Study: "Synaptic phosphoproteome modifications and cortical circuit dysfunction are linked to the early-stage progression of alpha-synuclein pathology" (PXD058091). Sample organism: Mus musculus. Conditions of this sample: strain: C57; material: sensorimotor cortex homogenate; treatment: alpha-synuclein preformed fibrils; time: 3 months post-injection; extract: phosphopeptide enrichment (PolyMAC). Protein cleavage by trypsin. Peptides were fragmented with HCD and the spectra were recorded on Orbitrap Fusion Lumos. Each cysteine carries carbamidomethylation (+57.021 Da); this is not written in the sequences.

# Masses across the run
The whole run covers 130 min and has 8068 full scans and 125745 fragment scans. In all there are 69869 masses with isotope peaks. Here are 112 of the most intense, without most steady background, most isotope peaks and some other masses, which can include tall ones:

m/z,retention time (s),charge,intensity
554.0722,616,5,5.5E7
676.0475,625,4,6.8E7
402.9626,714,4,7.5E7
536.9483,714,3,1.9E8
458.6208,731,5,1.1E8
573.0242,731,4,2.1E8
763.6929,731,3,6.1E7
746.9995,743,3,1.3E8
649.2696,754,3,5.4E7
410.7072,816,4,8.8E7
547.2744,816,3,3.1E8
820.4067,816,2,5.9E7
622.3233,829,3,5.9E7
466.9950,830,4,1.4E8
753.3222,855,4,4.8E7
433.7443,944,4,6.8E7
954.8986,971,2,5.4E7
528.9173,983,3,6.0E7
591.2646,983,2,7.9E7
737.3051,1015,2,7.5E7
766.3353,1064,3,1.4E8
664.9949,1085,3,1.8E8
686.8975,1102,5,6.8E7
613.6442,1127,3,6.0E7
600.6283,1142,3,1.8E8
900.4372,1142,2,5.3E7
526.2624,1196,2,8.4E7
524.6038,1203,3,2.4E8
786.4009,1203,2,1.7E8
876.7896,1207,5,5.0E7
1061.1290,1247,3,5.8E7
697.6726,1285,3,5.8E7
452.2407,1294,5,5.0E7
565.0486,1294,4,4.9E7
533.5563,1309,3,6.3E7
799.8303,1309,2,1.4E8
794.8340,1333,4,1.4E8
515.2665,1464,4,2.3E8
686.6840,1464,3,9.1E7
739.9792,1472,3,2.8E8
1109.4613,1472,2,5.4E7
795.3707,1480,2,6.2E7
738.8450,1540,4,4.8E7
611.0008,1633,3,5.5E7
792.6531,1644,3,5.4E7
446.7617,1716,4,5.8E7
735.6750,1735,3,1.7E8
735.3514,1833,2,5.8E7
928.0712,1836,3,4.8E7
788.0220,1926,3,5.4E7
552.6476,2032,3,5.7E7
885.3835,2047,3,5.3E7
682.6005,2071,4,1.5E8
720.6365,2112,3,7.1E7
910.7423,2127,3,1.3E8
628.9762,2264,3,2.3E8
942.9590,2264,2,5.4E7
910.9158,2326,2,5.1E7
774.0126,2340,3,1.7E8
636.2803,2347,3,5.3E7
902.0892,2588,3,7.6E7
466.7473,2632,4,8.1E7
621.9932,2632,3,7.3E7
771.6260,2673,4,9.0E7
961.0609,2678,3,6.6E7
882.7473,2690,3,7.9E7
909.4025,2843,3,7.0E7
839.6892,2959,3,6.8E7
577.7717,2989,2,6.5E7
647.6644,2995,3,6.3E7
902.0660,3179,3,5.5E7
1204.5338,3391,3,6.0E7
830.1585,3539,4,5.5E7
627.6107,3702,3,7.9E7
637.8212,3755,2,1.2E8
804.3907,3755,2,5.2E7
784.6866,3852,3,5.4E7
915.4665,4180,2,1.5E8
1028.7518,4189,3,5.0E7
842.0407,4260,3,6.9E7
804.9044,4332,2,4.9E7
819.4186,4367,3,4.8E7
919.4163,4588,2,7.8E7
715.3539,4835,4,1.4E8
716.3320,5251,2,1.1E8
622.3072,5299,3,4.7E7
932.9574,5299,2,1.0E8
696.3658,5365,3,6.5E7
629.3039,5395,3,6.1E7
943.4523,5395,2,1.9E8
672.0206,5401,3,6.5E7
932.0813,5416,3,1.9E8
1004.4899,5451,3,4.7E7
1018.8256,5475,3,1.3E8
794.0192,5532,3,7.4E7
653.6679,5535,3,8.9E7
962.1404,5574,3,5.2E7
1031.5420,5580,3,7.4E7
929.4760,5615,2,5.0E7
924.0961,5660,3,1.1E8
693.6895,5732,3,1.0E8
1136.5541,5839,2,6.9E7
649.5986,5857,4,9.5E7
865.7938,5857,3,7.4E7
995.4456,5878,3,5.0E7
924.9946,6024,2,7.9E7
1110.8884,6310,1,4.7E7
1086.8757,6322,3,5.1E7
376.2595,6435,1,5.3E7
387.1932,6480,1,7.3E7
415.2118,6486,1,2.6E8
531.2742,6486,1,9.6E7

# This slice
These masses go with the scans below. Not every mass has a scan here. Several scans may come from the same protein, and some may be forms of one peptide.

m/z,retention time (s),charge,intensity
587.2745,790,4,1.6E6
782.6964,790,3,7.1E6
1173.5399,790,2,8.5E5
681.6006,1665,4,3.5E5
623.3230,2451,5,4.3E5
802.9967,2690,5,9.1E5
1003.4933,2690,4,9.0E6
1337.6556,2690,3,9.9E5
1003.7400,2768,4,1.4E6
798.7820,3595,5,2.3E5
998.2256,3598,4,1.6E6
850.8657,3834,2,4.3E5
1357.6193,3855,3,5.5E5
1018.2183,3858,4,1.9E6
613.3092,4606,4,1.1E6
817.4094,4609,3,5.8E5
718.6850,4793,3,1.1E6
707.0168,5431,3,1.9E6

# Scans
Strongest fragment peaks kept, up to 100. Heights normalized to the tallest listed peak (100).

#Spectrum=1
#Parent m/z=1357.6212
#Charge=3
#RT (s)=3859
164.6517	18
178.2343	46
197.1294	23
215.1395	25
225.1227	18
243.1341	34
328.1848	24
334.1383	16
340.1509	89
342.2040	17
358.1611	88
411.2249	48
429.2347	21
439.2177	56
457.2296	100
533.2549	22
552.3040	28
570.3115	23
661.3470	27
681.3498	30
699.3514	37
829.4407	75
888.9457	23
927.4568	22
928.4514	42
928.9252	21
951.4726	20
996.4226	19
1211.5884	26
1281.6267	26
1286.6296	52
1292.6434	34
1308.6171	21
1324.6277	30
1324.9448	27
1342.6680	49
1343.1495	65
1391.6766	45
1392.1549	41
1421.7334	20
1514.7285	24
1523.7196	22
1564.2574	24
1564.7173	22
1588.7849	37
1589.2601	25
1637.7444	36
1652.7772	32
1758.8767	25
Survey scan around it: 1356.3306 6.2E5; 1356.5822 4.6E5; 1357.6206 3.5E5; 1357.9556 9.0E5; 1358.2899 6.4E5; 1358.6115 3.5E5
Likeliest peptide: EIDVLEFGESAPAASKENSAAPS[+79.9663]PGRPQSAS[+79.9663]PAKEEQK via the M+1 peak - leaning or EIDVLEFGESAPAASKENSAAPS[+79.9663]PGRPQS[+79.9663]ASPAKEEQK via the M+1 peak - doubtful or EIDVLEFGESAPAASKENSAAPSPGRPQS[+79.9663]AS[+79.9663]PAKEEQK via the M+1 peak - doubtful
Source protein: Paralemmin-1 (Palm, Q9Z0P4), if the peptide is right
What each peak is for the leading candidate:
mz,ion
215.1395,a2
225.1227,b2-H2O
243.1341,b2
328.1848,int IDV
334.1383,int EFG
340.1509,b3-H2O
342.2040,int VLE
358.1611,b3
429.2347,a4
439.2177,b4-H2O
457.2296,b4
533.2549,y4
552.3040,b5-H2O
570.3115,b5
661.3470,y5
681.3498,b6-H2O
699.3514,b6
829.4407,y7
928.4514,y17-H3PO4²⁺
996.4226,y8
1281.6267,y12-H3PO4
1324.6277,precursor-H3PO4³⁺
1343.1495,y26-H3PO4²⁺
1391.6766,y27-H3PO4²⁺

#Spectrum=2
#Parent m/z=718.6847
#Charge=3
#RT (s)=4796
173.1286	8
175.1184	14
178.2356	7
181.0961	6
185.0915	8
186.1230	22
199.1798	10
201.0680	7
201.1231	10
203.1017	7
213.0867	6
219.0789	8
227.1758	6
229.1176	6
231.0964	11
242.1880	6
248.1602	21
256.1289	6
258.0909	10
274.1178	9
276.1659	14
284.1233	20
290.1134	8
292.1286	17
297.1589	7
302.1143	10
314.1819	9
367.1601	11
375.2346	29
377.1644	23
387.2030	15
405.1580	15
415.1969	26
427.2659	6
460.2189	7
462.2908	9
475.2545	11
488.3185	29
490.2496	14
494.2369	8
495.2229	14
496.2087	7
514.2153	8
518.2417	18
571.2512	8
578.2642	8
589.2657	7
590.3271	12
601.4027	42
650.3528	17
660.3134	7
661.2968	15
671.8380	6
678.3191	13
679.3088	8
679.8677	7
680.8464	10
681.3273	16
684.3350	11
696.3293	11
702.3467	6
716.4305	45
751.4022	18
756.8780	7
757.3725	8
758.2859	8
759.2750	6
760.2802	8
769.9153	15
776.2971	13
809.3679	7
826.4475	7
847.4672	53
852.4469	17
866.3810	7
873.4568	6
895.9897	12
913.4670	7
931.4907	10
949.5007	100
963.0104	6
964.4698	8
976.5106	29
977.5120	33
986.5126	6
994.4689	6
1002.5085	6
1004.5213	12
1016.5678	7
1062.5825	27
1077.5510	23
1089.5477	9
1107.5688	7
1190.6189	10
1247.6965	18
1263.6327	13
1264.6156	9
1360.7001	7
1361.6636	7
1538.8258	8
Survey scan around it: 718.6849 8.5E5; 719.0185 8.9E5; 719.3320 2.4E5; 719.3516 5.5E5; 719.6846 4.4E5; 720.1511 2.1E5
Likeliest peptide: MS[+79.9663]GFIYQGKLPTTGMTITK - confident
Source protein: Rho guanine nucleotide exchange factor 7 (Arhgef7, Q9ES28)
What each peak is:
mz,ion
201.0680,b2-H3PO4
248.1602,y2
258.0909,b3-H3PO4
314.1819,int QGK
405.1580,b4-H3PO4
427.2659,int QGKL
462.2908,y4
475.2545,y9²⁺
518.2417,b5-H3PO4
589.2657,int PTTGMT
650.3528,y6
679.8677,y13-NH3²⁺
751.4022,y7
769.9153,y14²⁺
809.3679,b7-H3PO4
852.4469,y8
866.3810,b8-H3PO4
931.4907,y9-H2O
949.5007,y9
963.0104,y18-H3PO4²⁺
1062.5825,y10
1107.5688,b10-H3PO4
1247.6965,y12
1538.8258,y14

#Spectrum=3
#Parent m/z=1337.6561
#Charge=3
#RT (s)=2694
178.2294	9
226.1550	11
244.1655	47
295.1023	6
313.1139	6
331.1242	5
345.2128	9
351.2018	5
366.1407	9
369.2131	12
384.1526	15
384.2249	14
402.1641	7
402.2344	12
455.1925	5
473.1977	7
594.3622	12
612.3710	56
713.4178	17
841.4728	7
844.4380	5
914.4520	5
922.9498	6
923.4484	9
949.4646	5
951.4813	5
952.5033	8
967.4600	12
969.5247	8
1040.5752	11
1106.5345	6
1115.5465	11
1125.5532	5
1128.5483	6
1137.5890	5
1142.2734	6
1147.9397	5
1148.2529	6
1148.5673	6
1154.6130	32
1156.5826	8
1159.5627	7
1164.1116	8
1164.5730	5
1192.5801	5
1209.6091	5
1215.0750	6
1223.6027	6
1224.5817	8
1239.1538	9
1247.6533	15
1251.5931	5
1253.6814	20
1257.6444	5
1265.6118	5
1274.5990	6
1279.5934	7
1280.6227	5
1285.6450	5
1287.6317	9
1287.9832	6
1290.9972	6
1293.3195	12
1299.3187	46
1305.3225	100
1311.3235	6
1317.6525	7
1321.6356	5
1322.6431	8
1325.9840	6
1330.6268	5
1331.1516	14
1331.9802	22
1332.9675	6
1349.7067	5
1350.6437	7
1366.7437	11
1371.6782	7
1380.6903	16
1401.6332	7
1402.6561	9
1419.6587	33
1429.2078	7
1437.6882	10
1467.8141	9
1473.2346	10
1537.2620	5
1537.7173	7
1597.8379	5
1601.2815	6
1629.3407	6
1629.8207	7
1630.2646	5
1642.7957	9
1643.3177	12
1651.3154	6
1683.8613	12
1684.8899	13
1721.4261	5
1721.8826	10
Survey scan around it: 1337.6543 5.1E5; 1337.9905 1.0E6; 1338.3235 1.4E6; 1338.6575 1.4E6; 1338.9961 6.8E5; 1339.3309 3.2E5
Likeliest peptide: ENSAAPSPGRPQSAS[+79.9663]PAKEEQKSETLVNAQQTPLGTPK - confident
Source protein: Paralemmin-1 (Palm, Q9Z0P4)
What each peak is:
mz,ion
226.1550,y2-H2O
244.1655,y2
313.1139,b3-H2O
331.1242,b3
345.2128,y3
369.2131,int TPLG
384.1526,b4-H2O
384.2249,y4-H2O
402.1641,b4
402.2344,y4
455.1925,b5-H2O
473.1977,b5
594.3622,y6-H2O
612.3710,y6
713.4178,y7
841.4728,y8
922.9498,b19-H3PO4²⁺
923.4484,b19-H3PO4²⁺ isotope
949.4646,b10-H2O
952.5033,y9-NH3
967.4600,b10
969.5247,y9
1040.5752,y10
1115.5465,b22-H3PO4²⁺
1137.5890,y11-NH3
1154.6130,y11
1164.5730,a12
1192.5801,b12
1223.6027,b24-H3PO4²⁺
1239.1538,y23-NH3²⁺
1247.6533,y23²⁺
1253.6814,y12
1279.5934,b13
1322.6431,y24-NH3²⁺
1330.6268,b26-H3PO4²⁺
1331.1516,y24²⁺
1331.9802,precursor-NH3³⁺
1350.6437,b14
1366.7437,y13
1419.6587,b15-H3PO4
1467.8141,y14
1629.3407,y30²⁺
1651.3154,b32-H3PO4²⁺
1683.8613,y16

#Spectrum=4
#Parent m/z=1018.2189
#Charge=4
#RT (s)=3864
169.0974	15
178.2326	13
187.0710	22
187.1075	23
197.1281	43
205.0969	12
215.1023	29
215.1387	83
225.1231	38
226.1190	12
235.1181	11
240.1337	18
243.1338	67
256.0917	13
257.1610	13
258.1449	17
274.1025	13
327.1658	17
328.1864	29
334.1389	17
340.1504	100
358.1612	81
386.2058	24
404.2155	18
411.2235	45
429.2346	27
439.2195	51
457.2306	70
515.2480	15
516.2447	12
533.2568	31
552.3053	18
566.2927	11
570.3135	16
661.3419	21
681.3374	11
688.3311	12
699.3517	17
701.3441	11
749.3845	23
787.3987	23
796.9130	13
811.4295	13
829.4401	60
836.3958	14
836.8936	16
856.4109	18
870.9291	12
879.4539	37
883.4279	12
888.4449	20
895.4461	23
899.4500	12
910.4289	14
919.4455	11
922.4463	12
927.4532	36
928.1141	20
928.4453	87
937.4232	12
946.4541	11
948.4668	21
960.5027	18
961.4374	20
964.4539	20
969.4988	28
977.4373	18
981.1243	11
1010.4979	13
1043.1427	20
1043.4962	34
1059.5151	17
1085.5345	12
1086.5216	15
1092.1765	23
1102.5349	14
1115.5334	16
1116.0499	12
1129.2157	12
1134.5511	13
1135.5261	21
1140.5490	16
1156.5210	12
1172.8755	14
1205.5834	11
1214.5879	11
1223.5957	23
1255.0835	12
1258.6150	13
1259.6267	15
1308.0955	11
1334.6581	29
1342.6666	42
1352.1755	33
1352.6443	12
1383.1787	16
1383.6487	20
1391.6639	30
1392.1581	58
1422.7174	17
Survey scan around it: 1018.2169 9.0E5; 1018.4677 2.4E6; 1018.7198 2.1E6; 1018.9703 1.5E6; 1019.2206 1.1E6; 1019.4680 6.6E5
Likeliest peptide: EIDVLEFGESAPAASKENSAAPSPGRPQS[+79.9663]AS[+79.9663]PAKEEQK - leaning or EIDVLEFGESAPAASKENSAAPS[+79.9663]PGRPQSAS[+79.9663]PAKEEQK - doubtful
Source protein: Paralemmin-1 (Palm, Q9Z0P4)
What each peak is for the leading candidate:
mz,ion
215.1387,a2
225.1231,b2-H2O
240.1337,int APA
243.1338,b2
256.0917,int GES-H2O
257.1610,y2-H2O
258.1449,y2-NH3
274.1025,int GES
327.1658,int SAPA
328.1864,int IDV
334.1389,int EFG
340.1504,b3-H2O
358.1612,b3
386.2058,y3-H2O
404.2155,y3
429.2346,a4
439.2195,b4-H2O
457.2306,b4
515.2480,y4-H2O
533.2568,y4
552.3053,b5-H2O
570.3135,b5
661.3419,y5
681.3374,b6-H2O
699.3517,b6
811.4295,y7-H2O
829.4401,y7
836.3958,y15-H3PO4²⁺
836.8936,y15-H3PO4²⁺ isotope
928.4453,y17-H3PO4²⁺
969.4988,y9-H3PO4
977.4373,y17²⁺
1391.6639,y27-H3PO4²⁺
1392.1581,y27-H3PO4²⁺ isotope

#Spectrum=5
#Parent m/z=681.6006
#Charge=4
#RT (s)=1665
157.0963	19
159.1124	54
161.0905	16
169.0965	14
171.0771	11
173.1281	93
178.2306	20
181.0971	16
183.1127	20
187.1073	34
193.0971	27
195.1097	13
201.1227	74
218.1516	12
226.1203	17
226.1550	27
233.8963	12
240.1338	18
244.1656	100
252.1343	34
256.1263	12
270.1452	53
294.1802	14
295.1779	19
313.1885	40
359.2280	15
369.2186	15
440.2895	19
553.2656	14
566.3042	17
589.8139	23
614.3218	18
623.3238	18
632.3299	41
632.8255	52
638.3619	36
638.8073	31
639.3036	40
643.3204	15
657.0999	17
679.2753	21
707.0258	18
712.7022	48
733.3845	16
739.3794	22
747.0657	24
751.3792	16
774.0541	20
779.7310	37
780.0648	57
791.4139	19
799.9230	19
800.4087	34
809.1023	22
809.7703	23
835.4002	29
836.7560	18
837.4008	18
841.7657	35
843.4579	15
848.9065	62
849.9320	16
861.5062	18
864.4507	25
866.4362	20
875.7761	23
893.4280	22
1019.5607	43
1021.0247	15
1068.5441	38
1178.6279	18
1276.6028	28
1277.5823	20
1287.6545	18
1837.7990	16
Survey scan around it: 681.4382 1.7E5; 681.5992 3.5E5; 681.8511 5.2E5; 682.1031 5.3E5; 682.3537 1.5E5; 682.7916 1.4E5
Likeliest peptide: VTSVSNPTIKPHSVPSHTDLSKS[+79.9663]PK - fairly confident
Source protein: a variant or close relative of Rho guanine nucleotide exchange factor 7 (Arhgef7, Q9ES28)
What each peak is:
mz,ion
157.0963,y3-H3PO4²⁺
159.1124,int SV-CO
169.0965,int SV-H2O
173.1281,a2
183.1127,b2-H2O
187.1073,int SV
201.1227,b2
226.1550,y2-H2O
244.1656,y2
270.1452,b3-H2O
313.1885,y3-H3PO4
369.2186,b4-H2O
440.2895,int PTIK
589.8139,y11-H3PO4²⁺
638.8073,y11²⁺
639.3036,y11²⁺ isotope
657.0999,precursor-H3PO4⁴⁺
712.7022,y19³⁺
739.3794,y6
751.3792,y14-H3PO4²⁺
779.7310,y21³⁺
780.0648,y21³⁺ isotope
799.9230,y15-H3PO4²⁺
841.7657,y23³⁺
848.9065,y15²⁺
1019.5607,y19-H3PO4²⁺
1068.5441,y19²⁺
1178.6279,y11-H3PO4
1276.6028,y11

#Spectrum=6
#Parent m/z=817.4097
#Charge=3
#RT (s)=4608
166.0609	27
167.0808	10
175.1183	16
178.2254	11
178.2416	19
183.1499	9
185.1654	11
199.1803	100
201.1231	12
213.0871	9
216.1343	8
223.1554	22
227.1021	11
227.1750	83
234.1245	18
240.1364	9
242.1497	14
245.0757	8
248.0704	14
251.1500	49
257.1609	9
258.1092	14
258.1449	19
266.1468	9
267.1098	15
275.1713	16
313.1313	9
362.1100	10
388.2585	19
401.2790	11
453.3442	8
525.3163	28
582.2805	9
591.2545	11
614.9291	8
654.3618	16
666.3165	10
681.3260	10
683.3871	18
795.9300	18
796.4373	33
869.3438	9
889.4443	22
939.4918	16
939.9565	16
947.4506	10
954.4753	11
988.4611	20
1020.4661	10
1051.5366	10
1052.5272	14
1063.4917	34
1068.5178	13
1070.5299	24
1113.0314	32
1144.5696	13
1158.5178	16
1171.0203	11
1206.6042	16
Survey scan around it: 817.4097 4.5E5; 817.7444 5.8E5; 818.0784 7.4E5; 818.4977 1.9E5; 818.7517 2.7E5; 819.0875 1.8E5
Likeliest peptide: ILVSCTSQQDLHEWVEHLQK - fairly confident
Source protein: Rho guanine nucleotide exchange factor 7 (Arhgef7, Q9ES28)
What each peak is:
mz,ion
199.1803,a2
227.1750,b2
257.1609,y2-H2O
258.1449,y2-NH3
275.1713,y2
388.2585,y3
525.3163,y4
654.3618,y5
889.4443,b8
939.4918,y7
1051.5366,y8-NH3

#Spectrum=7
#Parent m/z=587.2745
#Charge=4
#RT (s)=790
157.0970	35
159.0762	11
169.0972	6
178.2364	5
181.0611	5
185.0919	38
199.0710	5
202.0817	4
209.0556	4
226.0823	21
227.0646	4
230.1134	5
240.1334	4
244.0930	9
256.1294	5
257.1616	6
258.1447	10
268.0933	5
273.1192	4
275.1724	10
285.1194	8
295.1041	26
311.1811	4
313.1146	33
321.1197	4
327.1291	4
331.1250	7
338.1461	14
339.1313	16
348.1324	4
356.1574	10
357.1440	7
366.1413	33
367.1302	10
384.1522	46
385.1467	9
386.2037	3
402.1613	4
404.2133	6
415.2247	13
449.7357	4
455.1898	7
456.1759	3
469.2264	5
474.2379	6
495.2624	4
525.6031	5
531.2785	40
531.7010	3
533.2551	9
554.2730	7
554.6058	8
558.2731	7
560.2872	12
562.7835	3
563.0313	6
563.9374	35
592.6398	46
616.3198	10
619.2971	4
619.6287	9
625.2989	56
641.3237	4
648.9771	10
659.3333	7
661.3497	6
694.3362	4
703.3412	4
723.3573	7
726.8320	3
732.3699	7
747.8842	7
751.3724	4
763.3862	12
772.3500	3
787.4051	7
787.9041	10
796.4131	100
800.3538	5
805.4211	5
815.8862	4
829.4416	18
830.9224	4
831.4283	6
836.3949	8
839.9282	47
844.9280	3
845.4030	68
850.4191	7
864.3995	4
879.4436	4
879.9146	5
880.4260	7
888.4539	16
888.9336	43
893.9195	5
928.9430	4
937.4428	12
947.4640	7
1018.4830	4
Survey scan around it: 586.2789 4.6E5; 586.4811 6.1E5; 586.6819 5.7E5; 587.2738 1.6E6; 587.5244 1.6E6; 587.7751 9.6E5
Relative to scan 3, this peptide measures about 1664.88 Da lighter. The peaks in common include scan 3's b3 and b4. Moved by the same mass, divided by the ion's charge: scan 3's y23²⁺ to 415.2247 (y7²⁺ here).
Likeliest peptide: ENSAAPSPGRPQSAS[+79.9663]PAKEEQK - fairly confident or ENSAAPSPGRPQS[+79.9663]ASPAKEEQK - doubtful
Source protein: Paralemmin-1 (Palm, Q9Z0P4)
What each peak is for the leading candidate:
mz,ion
157.0970,int PS-CO
159.0762,int SA
169.0972,int AP
185.0919,int PS
202.0817,int NS
226.0823,b2-H2O
227.0646,b2-NH3
230.1134,int SAA
240.1334,int AAP
244.0930,b2
256.1294,int APS
257.1616,y2-H2O
258.1447,y2-NH3
273.1192,int NSA
275.1724,y2
311.1811,int PGR
313.1146,b3-H2O
331.1250,b3
384.1522,b4-H2O
386.2037,y3-H2O
402.1613,b4
404.2133,y3
415.2247,y7²⁺
449.7357,y8-H3PO4²⁺
455.1898,b5-H2O
456.1759,b5-NH3
533.2551,y4
562.7835,precursor-H3PO4⁴⁺
563.0313,precursor-H3PO4⁴⁺ isotope
563.9374,y15³⁺
625.2989,y17³⁺
641.3237,y12-H3PO4²⁺
648.9771,y18³⁺
661.3497,y5
747.8842,y14-H3PO4²⁺
796.4131,y15-H3PO4²⁺
829.4416,y7
836.3949,y15-H2O²⁺
839.9282,y16-H3PO4²⁺
845.4030,y15²⁺
879.9146,y16-H2O²⁺
888.4539,y17-H3PO4²⁺
937.4428,y17²⁺

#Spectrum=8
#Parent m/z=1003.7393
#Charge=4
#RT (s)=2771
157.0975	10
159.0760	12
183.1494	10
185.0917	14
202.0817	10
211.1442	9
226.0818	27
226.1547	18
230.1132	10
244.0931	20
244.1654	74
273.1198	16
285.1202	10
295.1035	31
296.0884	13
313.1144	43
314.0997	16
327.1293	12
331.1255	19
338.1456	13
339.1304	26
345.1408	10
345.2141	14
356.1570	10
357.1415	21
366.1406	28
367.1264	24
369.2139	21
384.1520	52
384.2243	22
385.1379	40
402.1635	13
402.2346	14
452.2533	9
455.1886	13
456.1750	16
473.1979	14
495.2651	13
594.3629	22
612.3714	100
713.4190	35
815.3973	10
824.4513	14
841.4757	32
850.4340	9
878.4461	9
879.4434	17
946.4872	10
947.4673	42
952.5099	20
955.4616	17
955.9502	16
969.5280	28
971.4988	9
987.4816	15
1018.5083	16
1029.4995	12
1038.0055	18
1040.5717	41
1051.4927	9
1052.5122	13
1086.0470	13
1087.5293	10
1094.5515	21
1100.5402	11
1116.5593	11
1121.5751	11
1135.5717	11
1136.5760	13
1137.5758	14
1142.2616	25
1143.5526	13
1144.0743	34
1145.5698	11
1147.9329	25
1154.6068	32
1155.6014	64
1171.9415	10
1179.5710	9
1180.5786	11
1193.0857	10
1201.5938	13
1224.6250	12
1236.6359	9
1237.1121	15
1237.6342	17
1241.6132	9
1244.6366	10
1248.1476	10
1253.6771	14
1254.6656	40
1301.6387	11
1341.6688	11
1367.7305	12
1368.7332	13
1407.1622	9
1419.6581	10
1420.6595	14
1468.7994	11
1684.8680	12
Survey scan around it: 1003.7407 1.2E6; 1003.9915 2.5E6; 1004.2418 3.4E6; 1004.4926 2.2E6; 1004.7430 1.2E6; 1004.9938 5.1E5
Likeliest peptide: ENSAAPSPGRPQSASPAKEEQKS[+79.9663]ETLVN[+0.9840]AQQTPLGTPK - doubtful or ENSAAPS[+79.9663]PGRPQSASPAKEEQKSETLVNAQQTPLGTPK via the M+1 peak - doubtful or ENSAAPSPGRPQSAS[+79.9663]PAKEEQKSETLVNAQQTPLGTPK via the M+1 peak - doubtful or ENSAAPSPGRPQS[+79.9663]ASPAKEEQKSETLVNAQQTPLGTPK via the M+1 peak - doubtful
Source protein: Paralemmin-1 (Palm, Q9Z0P4)
What each peak is for the leading candidate:
mz,ion
157.0975,int PS-CO
159.0760,int SA
183.1494,int PL-CO
185.0917,int PS
202.0817,int NS
211.1442,int PL
226.0818,b2-H2O
226.1547,y2-H2O
230.1132,int QT
244.0931,b2
244.1654,y2
273.1198,int NSA
313.1144,b3-H2O
314.0997,b3-NH3
331.1255,b3
345.2141,y3
369.2139,int TPLG
384.1520,b4-H2O
384.2243,y4-H2O
385.1379,b4-NH3
402.1635,b4
402.2346,y4
455.1886,b5-H2O
456.1750,b5-NH3
473.1979,b5
495.2651,int PSPGR
594.3629,y6-H2O
612.3714,y6
713.4190,y7
824.4513,y8-NH3
841.4757,y8
952.5099,y9-NH3
969.5280,y9
1040.5717,y10
1051.4927,b21-H2O²⁺
1137.5758,y11-H2O
1155.6014,y11
1180.5786,y33³⁺
1237.6342,y12-NH3
1254.6656,y12
1419.6581,b15-H2O
1420.6595,b15-NH3
1468.7994,y14

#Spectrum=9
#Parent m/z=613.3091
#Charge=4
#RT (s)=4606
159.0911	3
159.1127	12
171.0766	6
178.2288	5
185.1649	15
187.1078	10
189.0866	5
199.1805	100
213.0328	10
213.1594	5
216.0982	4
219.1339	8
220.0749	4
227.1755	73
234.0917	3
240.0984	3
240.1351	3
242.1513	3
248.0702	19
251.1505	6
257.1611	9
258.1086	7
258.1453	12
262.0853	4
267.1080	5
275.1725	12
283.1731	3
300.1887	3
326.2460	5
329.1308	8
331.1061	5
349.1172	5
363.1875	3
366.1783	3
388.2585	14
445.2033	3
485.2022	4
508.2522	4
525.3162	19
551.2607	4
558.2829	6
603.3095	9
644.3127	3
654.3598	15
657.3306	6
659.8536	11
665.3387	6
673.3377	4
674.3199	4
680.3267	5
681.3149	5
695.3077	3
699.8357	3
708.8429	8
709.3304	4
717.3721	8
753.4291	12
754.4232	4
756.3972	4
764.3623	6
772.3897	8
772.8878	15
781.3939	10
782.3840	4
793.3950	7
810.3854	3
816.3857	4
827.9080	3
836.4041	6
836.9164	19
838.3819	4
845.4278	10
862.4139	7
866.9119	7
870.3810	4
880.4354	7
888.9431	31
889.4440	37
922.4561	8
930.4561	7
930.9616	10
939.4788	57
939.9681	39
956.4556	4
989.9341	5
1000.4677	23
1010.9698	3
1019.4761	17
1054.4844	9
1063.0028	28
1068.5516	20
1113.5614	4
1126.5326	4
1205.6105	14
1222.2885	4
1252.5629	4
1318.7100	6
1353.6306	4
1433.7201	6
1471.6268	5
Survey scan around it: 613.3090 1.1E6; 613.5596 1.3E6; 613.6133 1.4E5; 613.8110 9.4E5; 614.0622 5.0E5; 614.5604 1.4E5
The same neutral mass as scan 6, in a different charge state and at about the same time. Shared peaks include scan 6's b2, b8, y2, y3, y4 and y5.
Likeliest peptide: ILVSCTSQQDLHEWVEHLQK - confident
Source protein: Rho guanine nucleotide exchange factor 7 (Arhgef7, Q9ES28)
What each peak is:
mz,ion
159.0911,imm W
159.1127,int VS-CO
171.0766,int TS-H2O
185.1649,int LV-CO
187.1078,int VS
189.0866,int TS
199.1805,a2
213.1594,int LV
216.0982,int SQ
220.0749,int SC-CO
227.1755,b2
234.0917,int CT-CO
242.1513,int LQ
248.0702,int SC
251.1505,int LH
257.1611,y2-H2O
258.1453,y2-NH3
262.0853,int CT
267.1080,int HE
275.1725,y2
326.2460,b3
331.1061,int SCT-H2O
349.1172,int SCT
366.1783,int DLH
388.2585,y3
445.2033,int TSQQ
508.2522,int EHLQ
525.3162,y4
603.3095,y9²⁺
654.3598,y5
659.8536,y10²⁺
708.8429,y11-NH3²⁺
717.3721,y11²⁺
753.4291,y6
772.3897,y12-H2O²⁺
772.8878,y12-NH3²⁺
781.3939,y12²⁺
836.9164,y13-NH3²⁺
845.4278,y13²⁺
880.4354,y14-NH3²⁺
888.9431,y14²⁺
889.4440,b8
930.4561,y15-H2O²⁺
930.9616,y15-NH3²⁺
939.4788,y15²⁺
1000.4677,b9-NH3
1010.9698,y16-NH3²⁺
1019.4761,y16²⁺
1054.4844,y17-NH3²⁺
1063.0028,y17²⁺
1068.5516,y8
1205.6105,y9
1318.7100,y10
1433.7201,y11

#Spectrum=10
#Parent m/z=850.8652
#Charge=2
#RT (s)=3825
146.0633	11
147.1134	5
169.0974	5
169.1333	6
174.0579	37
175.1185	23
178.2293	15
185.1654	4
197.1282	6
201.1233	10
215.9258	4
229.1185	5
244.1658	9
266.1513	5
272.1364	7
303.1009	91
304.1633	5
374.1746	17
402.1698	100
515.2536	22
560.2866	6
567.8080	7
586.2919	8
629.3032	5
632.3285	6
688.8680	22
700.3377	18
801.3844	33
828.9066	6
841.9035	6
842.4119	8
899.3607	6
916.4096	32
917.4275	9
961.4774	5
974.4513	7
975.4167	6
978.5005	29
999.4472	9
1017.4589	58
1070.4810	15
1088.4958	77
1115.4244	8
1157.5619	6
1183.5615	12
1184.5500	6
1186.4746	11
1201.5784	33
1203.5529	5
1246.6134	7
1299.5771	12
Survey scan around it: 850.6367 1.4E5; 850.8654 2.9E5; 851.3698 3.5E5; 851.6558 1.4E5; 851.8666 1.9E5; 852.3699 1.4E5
Likeliest peptide: [+42.0106]-MEVLATDTAS[+79.9663]QQER - confident
Source protein: Paralemmin-1 (Palm, Q9Z0P4)
What each peak is:
mz,ion
146.0633,a1
174.0579,b1
175.1185,y1
201.1233,int EV-CO
229.1185,int EV
303.1009,b2
304.1633,y2
374.1746,a3
402.1698,b3
515.2536,b4
560.2866,y4
586.2919,b5
629.3032,y5-H3PO4
700.3377,y6-H3PO4
801.3844,y7-H3PO4
899.3607,y7
916.4096,y8-H3PO4
974.4513,b9
1017.4589,y9-H3PO4
1088.4958,y10-H3PO4
1115.4244,y9
1186.4746,y10
1201.5784,y11-H3PO4

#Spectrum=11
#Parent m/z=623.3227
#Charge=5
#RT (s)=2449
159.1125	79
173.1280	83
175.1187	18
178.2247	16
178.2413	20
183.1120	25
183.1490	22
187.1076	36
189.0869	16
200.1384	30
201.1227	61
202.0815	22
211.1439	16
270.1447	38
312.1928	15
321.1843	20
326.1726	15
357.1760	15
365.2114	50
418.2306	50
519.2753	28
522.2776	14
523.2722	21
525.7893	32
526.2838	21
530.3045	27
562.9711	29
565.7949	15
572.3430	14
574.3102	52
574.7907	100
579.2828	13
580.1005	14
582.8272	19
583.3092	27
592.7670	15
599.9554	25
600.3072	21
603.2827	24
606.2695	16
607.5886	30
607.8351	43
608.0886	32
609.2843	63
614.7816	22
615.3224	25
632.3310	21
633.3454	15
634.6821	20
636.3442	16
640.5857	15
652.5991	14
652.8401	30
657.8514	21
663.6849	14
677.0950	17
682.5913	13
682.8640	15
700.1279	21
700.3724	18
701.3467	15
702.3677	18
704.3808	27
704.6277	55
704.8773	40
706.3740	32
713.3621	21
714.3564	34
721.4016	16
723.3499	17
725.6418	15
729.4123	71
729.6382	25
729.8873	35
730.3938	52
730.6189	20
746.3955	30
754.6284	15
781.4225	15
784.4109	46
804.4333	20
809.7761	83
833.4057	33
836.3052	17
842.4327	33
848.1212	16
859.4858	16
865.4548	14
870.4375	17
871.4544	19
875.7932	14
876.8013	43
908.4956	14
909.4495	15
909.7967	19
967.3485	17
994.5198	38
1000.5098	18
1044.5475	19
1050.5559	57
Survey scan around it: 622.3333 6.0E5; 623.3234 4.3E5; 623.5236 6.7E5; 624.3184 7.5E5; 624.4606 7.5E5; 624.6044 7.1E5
Likeliest peptide: VTSVSNPTIKPHSVPS[+79.9663]HTLPSHPLTPSSK - leaning or VTSVSNPTIKPHSVPSHT[+79.9663]LPSHPLTPSSK - doubtful
Source protein: Rho guanine nucleotide exchange factor 7 (Arhgef7, Q9ES28)
What each peak is for the leading candidate:
mz,ion
173.1280,a2
183.1120,b2-H2O
201.1227,b2
270.1447,b3-H2O
312.1928,int PTI
365.2114,y7²⁺
418.2306,y4
519.2753,y5
525.7893,y10²⁺
583.3092,int PLTPSS
729.4123,y7
784.4109,y15-H3PO4²⁺
833.4057,y15²⁺
842.4327,y23³⁺
865.4548,b24³⁺
909.4495,y25³⁺
994.5198,y19-H3PO4²⁺
1050.5559,y10

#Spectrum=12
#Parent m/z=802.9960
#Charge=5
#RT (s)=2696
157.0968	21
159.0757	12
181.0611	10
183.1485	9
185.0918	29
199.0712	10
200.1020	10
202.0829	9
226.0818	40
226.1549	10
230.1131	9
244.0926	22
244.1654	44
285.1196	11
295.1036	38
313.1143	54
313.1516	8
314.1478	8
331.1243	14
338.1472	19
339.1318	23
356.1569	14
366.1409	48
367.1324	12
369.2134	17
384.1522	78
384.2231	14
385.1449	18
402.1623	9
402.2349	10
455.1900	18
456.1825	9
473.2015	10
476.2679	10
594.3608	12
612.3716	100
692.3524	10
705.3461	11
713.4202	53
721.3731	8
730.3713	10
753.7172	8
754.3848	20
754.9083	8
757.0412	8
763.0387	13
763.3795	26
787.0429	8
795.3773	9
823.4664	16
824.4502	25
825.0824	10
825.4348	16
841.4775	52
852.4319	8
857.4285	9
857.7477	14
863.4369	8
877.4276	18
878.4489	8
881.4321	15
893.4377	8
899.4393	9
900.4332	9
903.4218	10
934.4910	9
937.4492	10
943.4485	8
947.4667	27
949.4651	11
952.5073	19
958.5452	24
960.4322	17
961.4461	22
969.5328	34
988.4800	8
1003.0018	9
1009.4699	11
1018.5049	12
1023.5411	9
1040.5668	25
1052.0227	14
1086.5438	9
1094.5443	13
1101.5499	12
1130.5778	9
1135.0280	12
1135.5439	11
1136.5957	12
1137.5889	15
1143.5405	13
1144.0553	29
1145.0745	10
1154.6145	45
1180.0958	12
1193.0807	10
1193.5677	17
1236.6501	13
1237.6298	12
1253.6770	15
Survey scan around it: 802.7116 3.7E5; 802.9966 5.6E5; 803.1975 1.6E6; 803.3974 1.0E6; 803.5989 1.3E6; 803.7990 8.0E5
The same neutral mass as scan 3, in a different charge state and at about the same time. A modification may sit on another residue here, which would move the fragments between the two sites. Recurring here: scan 3's y4, y6, y7, y8, y9, y10, y11 and y12.
Likeliest peptide: ENSAAPS[+79.9663]PGRPQSASPAKEEQKSETLVNAQQTPLGTPK - tentative or ENSAAPSPGRPQSAS[+79.9663]PAKEEQKSETLVNAQQTPLGTPK - doubtful or ENSAAPSPGRPQS[+79.9663]ASPAKEEQKSETLVNAQQTPLGTPK - doubtful
Source protein: Paralemmin-1 (Palm, Q9Z0P4)
What each peak is for the leading candidate:
mz,ion
157.0968,int SP-CO
159.0757,int SA
185.0918,int SP
200.1020,int AQ
202.0829,int NS
226.0818,b2-H2O
226.1549,y2-H2O
230.1131,int QT
244.0926,b2
244.1654,y2
313.1143,b3-H2O
313.1516,int PQS
314.1478,int NAQ
331.1243,b3
369.2134,int TPLG
384.1522,b4-H2O
384.2231,y4-H2O
402.1623,b4
402.2349,y4
455.1900,b5-H2O
473.2015,b5
476.2679,y9-H2O²⁺
594.3608,y6-H2O
612.3716,y6
713.4202,y7
823.4664,y8-H2O
824.4502,y8-NH3
841.4775,y8
952.5073,y9-NH3
969.5328,y9
1023.5411,y10-NH3
1040.5668,y10
1136.5957,y11-H2O
1137.5889,y11-NH3
1154.6145,y11
1236.6501,y12-NH3
1253.6770,y12

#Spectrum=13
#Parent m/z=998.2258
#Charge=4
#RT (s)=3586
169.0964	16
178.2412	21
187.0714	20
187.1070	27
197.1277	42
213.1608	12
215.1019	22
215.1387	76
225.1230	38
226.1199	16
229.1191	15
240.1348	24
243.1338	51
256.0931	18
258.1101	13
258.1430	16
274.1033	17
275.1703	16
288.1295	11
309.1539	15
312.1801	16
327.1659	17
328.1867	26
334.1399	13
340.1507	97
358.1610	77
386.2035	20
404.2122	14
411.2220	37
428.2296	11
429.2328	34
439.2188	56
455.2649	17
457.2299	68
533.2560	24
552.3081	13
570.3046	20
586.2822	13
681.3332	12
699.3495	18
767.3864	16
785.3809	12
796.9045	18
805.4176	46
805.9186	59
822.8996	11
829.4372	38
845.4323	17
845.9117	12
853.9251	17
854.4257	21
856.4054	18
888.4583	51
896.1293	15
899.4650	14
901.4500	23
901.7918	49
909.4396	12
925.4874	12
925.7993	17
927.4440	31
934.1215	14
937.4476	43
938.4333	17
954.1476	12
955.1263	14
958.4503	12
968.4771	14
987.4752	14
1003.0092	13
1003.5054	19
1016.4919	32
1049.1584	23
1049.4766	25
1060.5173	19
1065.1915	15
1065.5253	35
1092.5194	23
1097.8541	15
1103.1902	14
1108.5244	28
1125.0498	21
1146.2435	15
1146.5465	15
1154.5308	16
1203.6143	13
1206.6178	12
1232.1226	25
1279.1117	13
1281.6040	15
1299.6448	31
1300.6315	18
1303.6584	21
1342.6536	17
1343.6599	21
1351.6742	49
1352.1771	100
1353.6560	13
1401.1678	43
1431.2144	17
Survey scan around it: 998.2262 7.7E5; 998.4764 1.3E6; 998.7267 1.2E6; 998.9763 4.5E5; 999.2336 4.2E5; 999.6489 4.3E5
Against scan 7, this peptide measures about 1643.81 Da heavier. Recurring here: that scan's y2, y3, y4, y7 and y17²⁺.
Likeliest peptide: EIDVLEFGESAPAASKENSAAPS[+79.9663]PGRPQSASPAKEEQK - fairly confident
Source protein: Paralemmin-1 (Palm, Q9Z0P4)
What each peak is:
mz,ion
215.1387,a2
225.1230,b2-H2O
240.1348,int APA
243.1338,b2
256.0931,int GES-H2O
258.1430,y2-NH3
274.1033,int GES
275.1703,y2
327.1659,int SAPA
328.1867,int IDV
334.1399,int EFG
340.1507,b3-H2O
358.1610,b3
386.2035,y3-H2O
404.2122,y3
429.2328,a4
439.2188,b4-H2O
457.2299,b4
533.2560,y4
552.3081,b5-H2O
570.3046,b5
681.3332,b6-H2O
699.3495,b6
796.9045,y15-NH3²⁺
805.4176,y15²⁺
805.9186,y15²⁺ isotope
822.8996,b16²⁺
829.4372,y7
888.4583,y17-H3PO4²⁺
934.1215,y27³⁺
937.4476,y17²⁺
1003.0092,y20-H3PO4²⁺
1003.5054,y20-H3PO4²⁺ isotope
1097.8541,y32³⁺
1232.1226,y24-H3PO4²⁺
1299.6448,y12
1351.6742,y27-H3PO4²⁺
1352.1771,y27-H3PO4²⁺ isotope

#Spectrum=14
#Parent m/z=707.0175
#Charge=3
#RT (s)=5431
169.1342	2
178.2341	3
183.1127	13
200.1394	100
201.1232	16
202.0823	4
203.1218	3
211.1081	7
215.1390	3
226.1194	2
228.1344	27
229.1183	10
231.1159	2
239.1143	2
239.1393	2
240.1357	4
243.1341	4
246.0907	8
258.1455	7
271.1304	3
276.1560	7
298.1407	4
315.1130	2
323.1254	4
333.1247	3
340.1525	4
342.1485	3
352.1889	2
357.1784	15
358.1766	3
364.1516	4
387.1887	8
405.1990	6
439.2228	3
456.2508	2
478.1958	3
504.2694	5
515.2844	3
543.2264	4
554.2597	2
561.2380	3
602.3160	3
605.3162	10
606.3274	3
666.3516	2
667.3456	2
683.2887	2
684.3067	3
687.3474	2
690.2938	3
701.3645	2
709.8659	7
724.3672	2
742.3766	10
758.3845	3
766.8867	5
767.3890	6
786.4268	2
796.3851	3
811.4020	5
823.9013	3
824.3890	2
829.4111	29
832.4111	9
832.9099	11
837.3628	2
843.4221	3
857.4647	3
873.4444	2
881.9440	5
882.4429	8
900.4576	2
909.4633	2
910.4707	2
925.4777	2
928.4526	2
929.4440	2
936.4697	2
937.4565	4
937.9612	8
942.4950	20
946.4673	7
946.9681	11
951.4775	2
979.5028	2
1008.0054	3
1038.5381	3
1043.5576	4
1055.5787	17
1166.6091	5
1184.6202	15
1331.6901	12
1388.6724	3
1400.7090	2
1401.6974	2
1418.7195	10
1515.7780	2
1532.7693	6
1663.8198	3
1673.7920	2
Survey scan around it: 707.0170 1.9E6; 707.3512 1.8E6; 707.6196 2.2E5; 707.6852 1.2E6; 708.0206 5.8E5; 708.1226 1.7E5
Likeliest peptide: NIEVMNSFELLSHTVEEK - confident
Source protein: COP9 signalosome complex subunit 6 (Cops6, O88545)
What each peak is:
mz,ion
183.1127,int LS-H2O
200.1394,a2
201.1232,int LS
202.0823,int NS
203.1218,int VM-CO
211.1081,b2-NH3
215.1390,int IE-CO
228.1344,b2
229.1183,int EV
231.1159,int VM
239.1143,int HT
243.1341,int IE
246.0907,int MN
258.1455,y2-H2O
276.1560,y2
315.1130,int MNS-H2O
333.1247,int MNS
340.1525,b3-NH3
357.1784,b3
364.1516,int SFE
387.1887,y3-H2O
405.1990,y3
439.2228,b4-NH3
456.2508,b4
478.1958,int NSFE
504.2694,y4
605.3162,y5
666.3516,y11²⁺
684.3067,b6-NH3
709.8659,y12²⁺
724.3672,y6-H2O
742.3766,y6
766.8867,y13²⁺
767.3890,y13²⁺ isotope
811.4020,y7-H2O
823.9013,y14-NH3²⁺
829.4111,y7
832.4111,y14²⁺
832.9099,y14²⁺ isotope
881.9440,y15²⁺
882.4429,y15²⁺ isotope
925.4777,y8-NH3
937.4565,y16-H2O²⁺
937.9612,y16-NH3²⁺
942.4950,y8
946.4673,y16²⁺
946.9681,y16²⁺ isotope
1055.5787,y9
1166.6091,y10-H2O
1184.6202,y10
1331.6901,y11
1400.7090,y12-H2O
1401.6974,y12-NH3
1418.7195,y12
1532.7693,y13
1663.8198,y14

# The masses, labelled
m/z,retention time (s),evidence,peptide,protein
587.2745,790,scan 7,ENSAAPSPGRPQSAS[+79.9663]PAKEEQK (site uncertain),Palm
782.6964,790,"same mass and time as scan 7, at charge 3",ENSAAPSPGRPQSAS[+79.9663]PAKEEQK (site uncertain),Palm
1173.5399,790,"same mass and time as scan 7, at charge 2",ENSAAPSPGRPQSAS[+79.9663]PAKEEQK (site uncertain),Palm
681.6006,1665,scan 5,VTSVSNPTIKPHSVPSHTDLSKS[+79.9663]PK,a variant or close relative of Arhgef7
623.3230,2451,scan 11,VTSVSNPTIKPHSVPS[+79.9663]HTLPSHPLTPSSK (site uncertain),Arhgef7
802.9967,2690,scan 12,ENSAAPS[+79.9663]PGRPQSASPAKEEQKSETLVNAQQTPLGTPK (site uncertain),Palm
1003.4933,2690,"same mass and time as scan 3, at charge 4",ENSAAPSPGRPQSAS[+79.9663]PAKEEQKSETLVNAQQTPLGTPK,Palm
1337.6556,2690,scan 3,ENSAAPSPGRPQSAS[+79.9663]PAKEEQKSETLVNAQQTPLGTPK,Palm
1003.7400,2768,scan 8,ENSAAPSPGRPQSASPAKEEQKS[+79.9663]ETLVN[+0.9840]AQQTPLGTPK (modification uncertain),Palm
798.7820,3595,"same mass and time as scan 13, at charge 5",EIDVLEFGESAPAASKENSAAPS[+79.9663]PGRPQSASPAKEEQK,Palm
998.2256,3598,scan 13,EIDVLEFGESAPAASKENSAAPS[+79.9663]PGRPQSASPAKEEQK,Palm
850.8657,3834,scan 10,[+42.0106]-MEVLATDTAS[+79.9663]QQER,Palm
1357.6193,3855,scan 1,EIDVLEFGESAPAASKENSAAPS[+79.9663]PGRPQSAS[+79.9663]PAKEEQK via the M+1 peak (uncertain),"Palm, if the peptide is right"
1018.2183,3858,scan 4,EIDVLEFGESAPAASKENSAAPSPGRPQS[+79.9663]AS[+79.9663]PAKEEQK (site uncertain),Palm
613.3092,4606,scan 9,ILVSCTSQQDLHEWVEHLQK,Arhgef7
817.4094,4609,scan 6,ILVSCTSQQDLHEWVEHLQK,Arhgef7
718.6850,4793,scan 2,MS[+79.9663]GFIYQGKLPTTGMTITK,Arhgef7
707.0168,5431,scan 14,NIEVMNSFELLSHTVEEK,Cops6

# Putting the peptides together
- Scans 2, 5, 6, 9 and 11: 4 peptides of Rho guanine nucleotide exchange factor 7 (Arhgef7, Q9ES28) or of its close relatives.
- Scans 3, 4, 7, 8, 10, 12 and 13: 4 peptides of Paralemmin-1 (Palm, Q9Z0P4). These scans cover residues 1-14 and 94-147 of its 383 residues. Scan 1 may belong here too.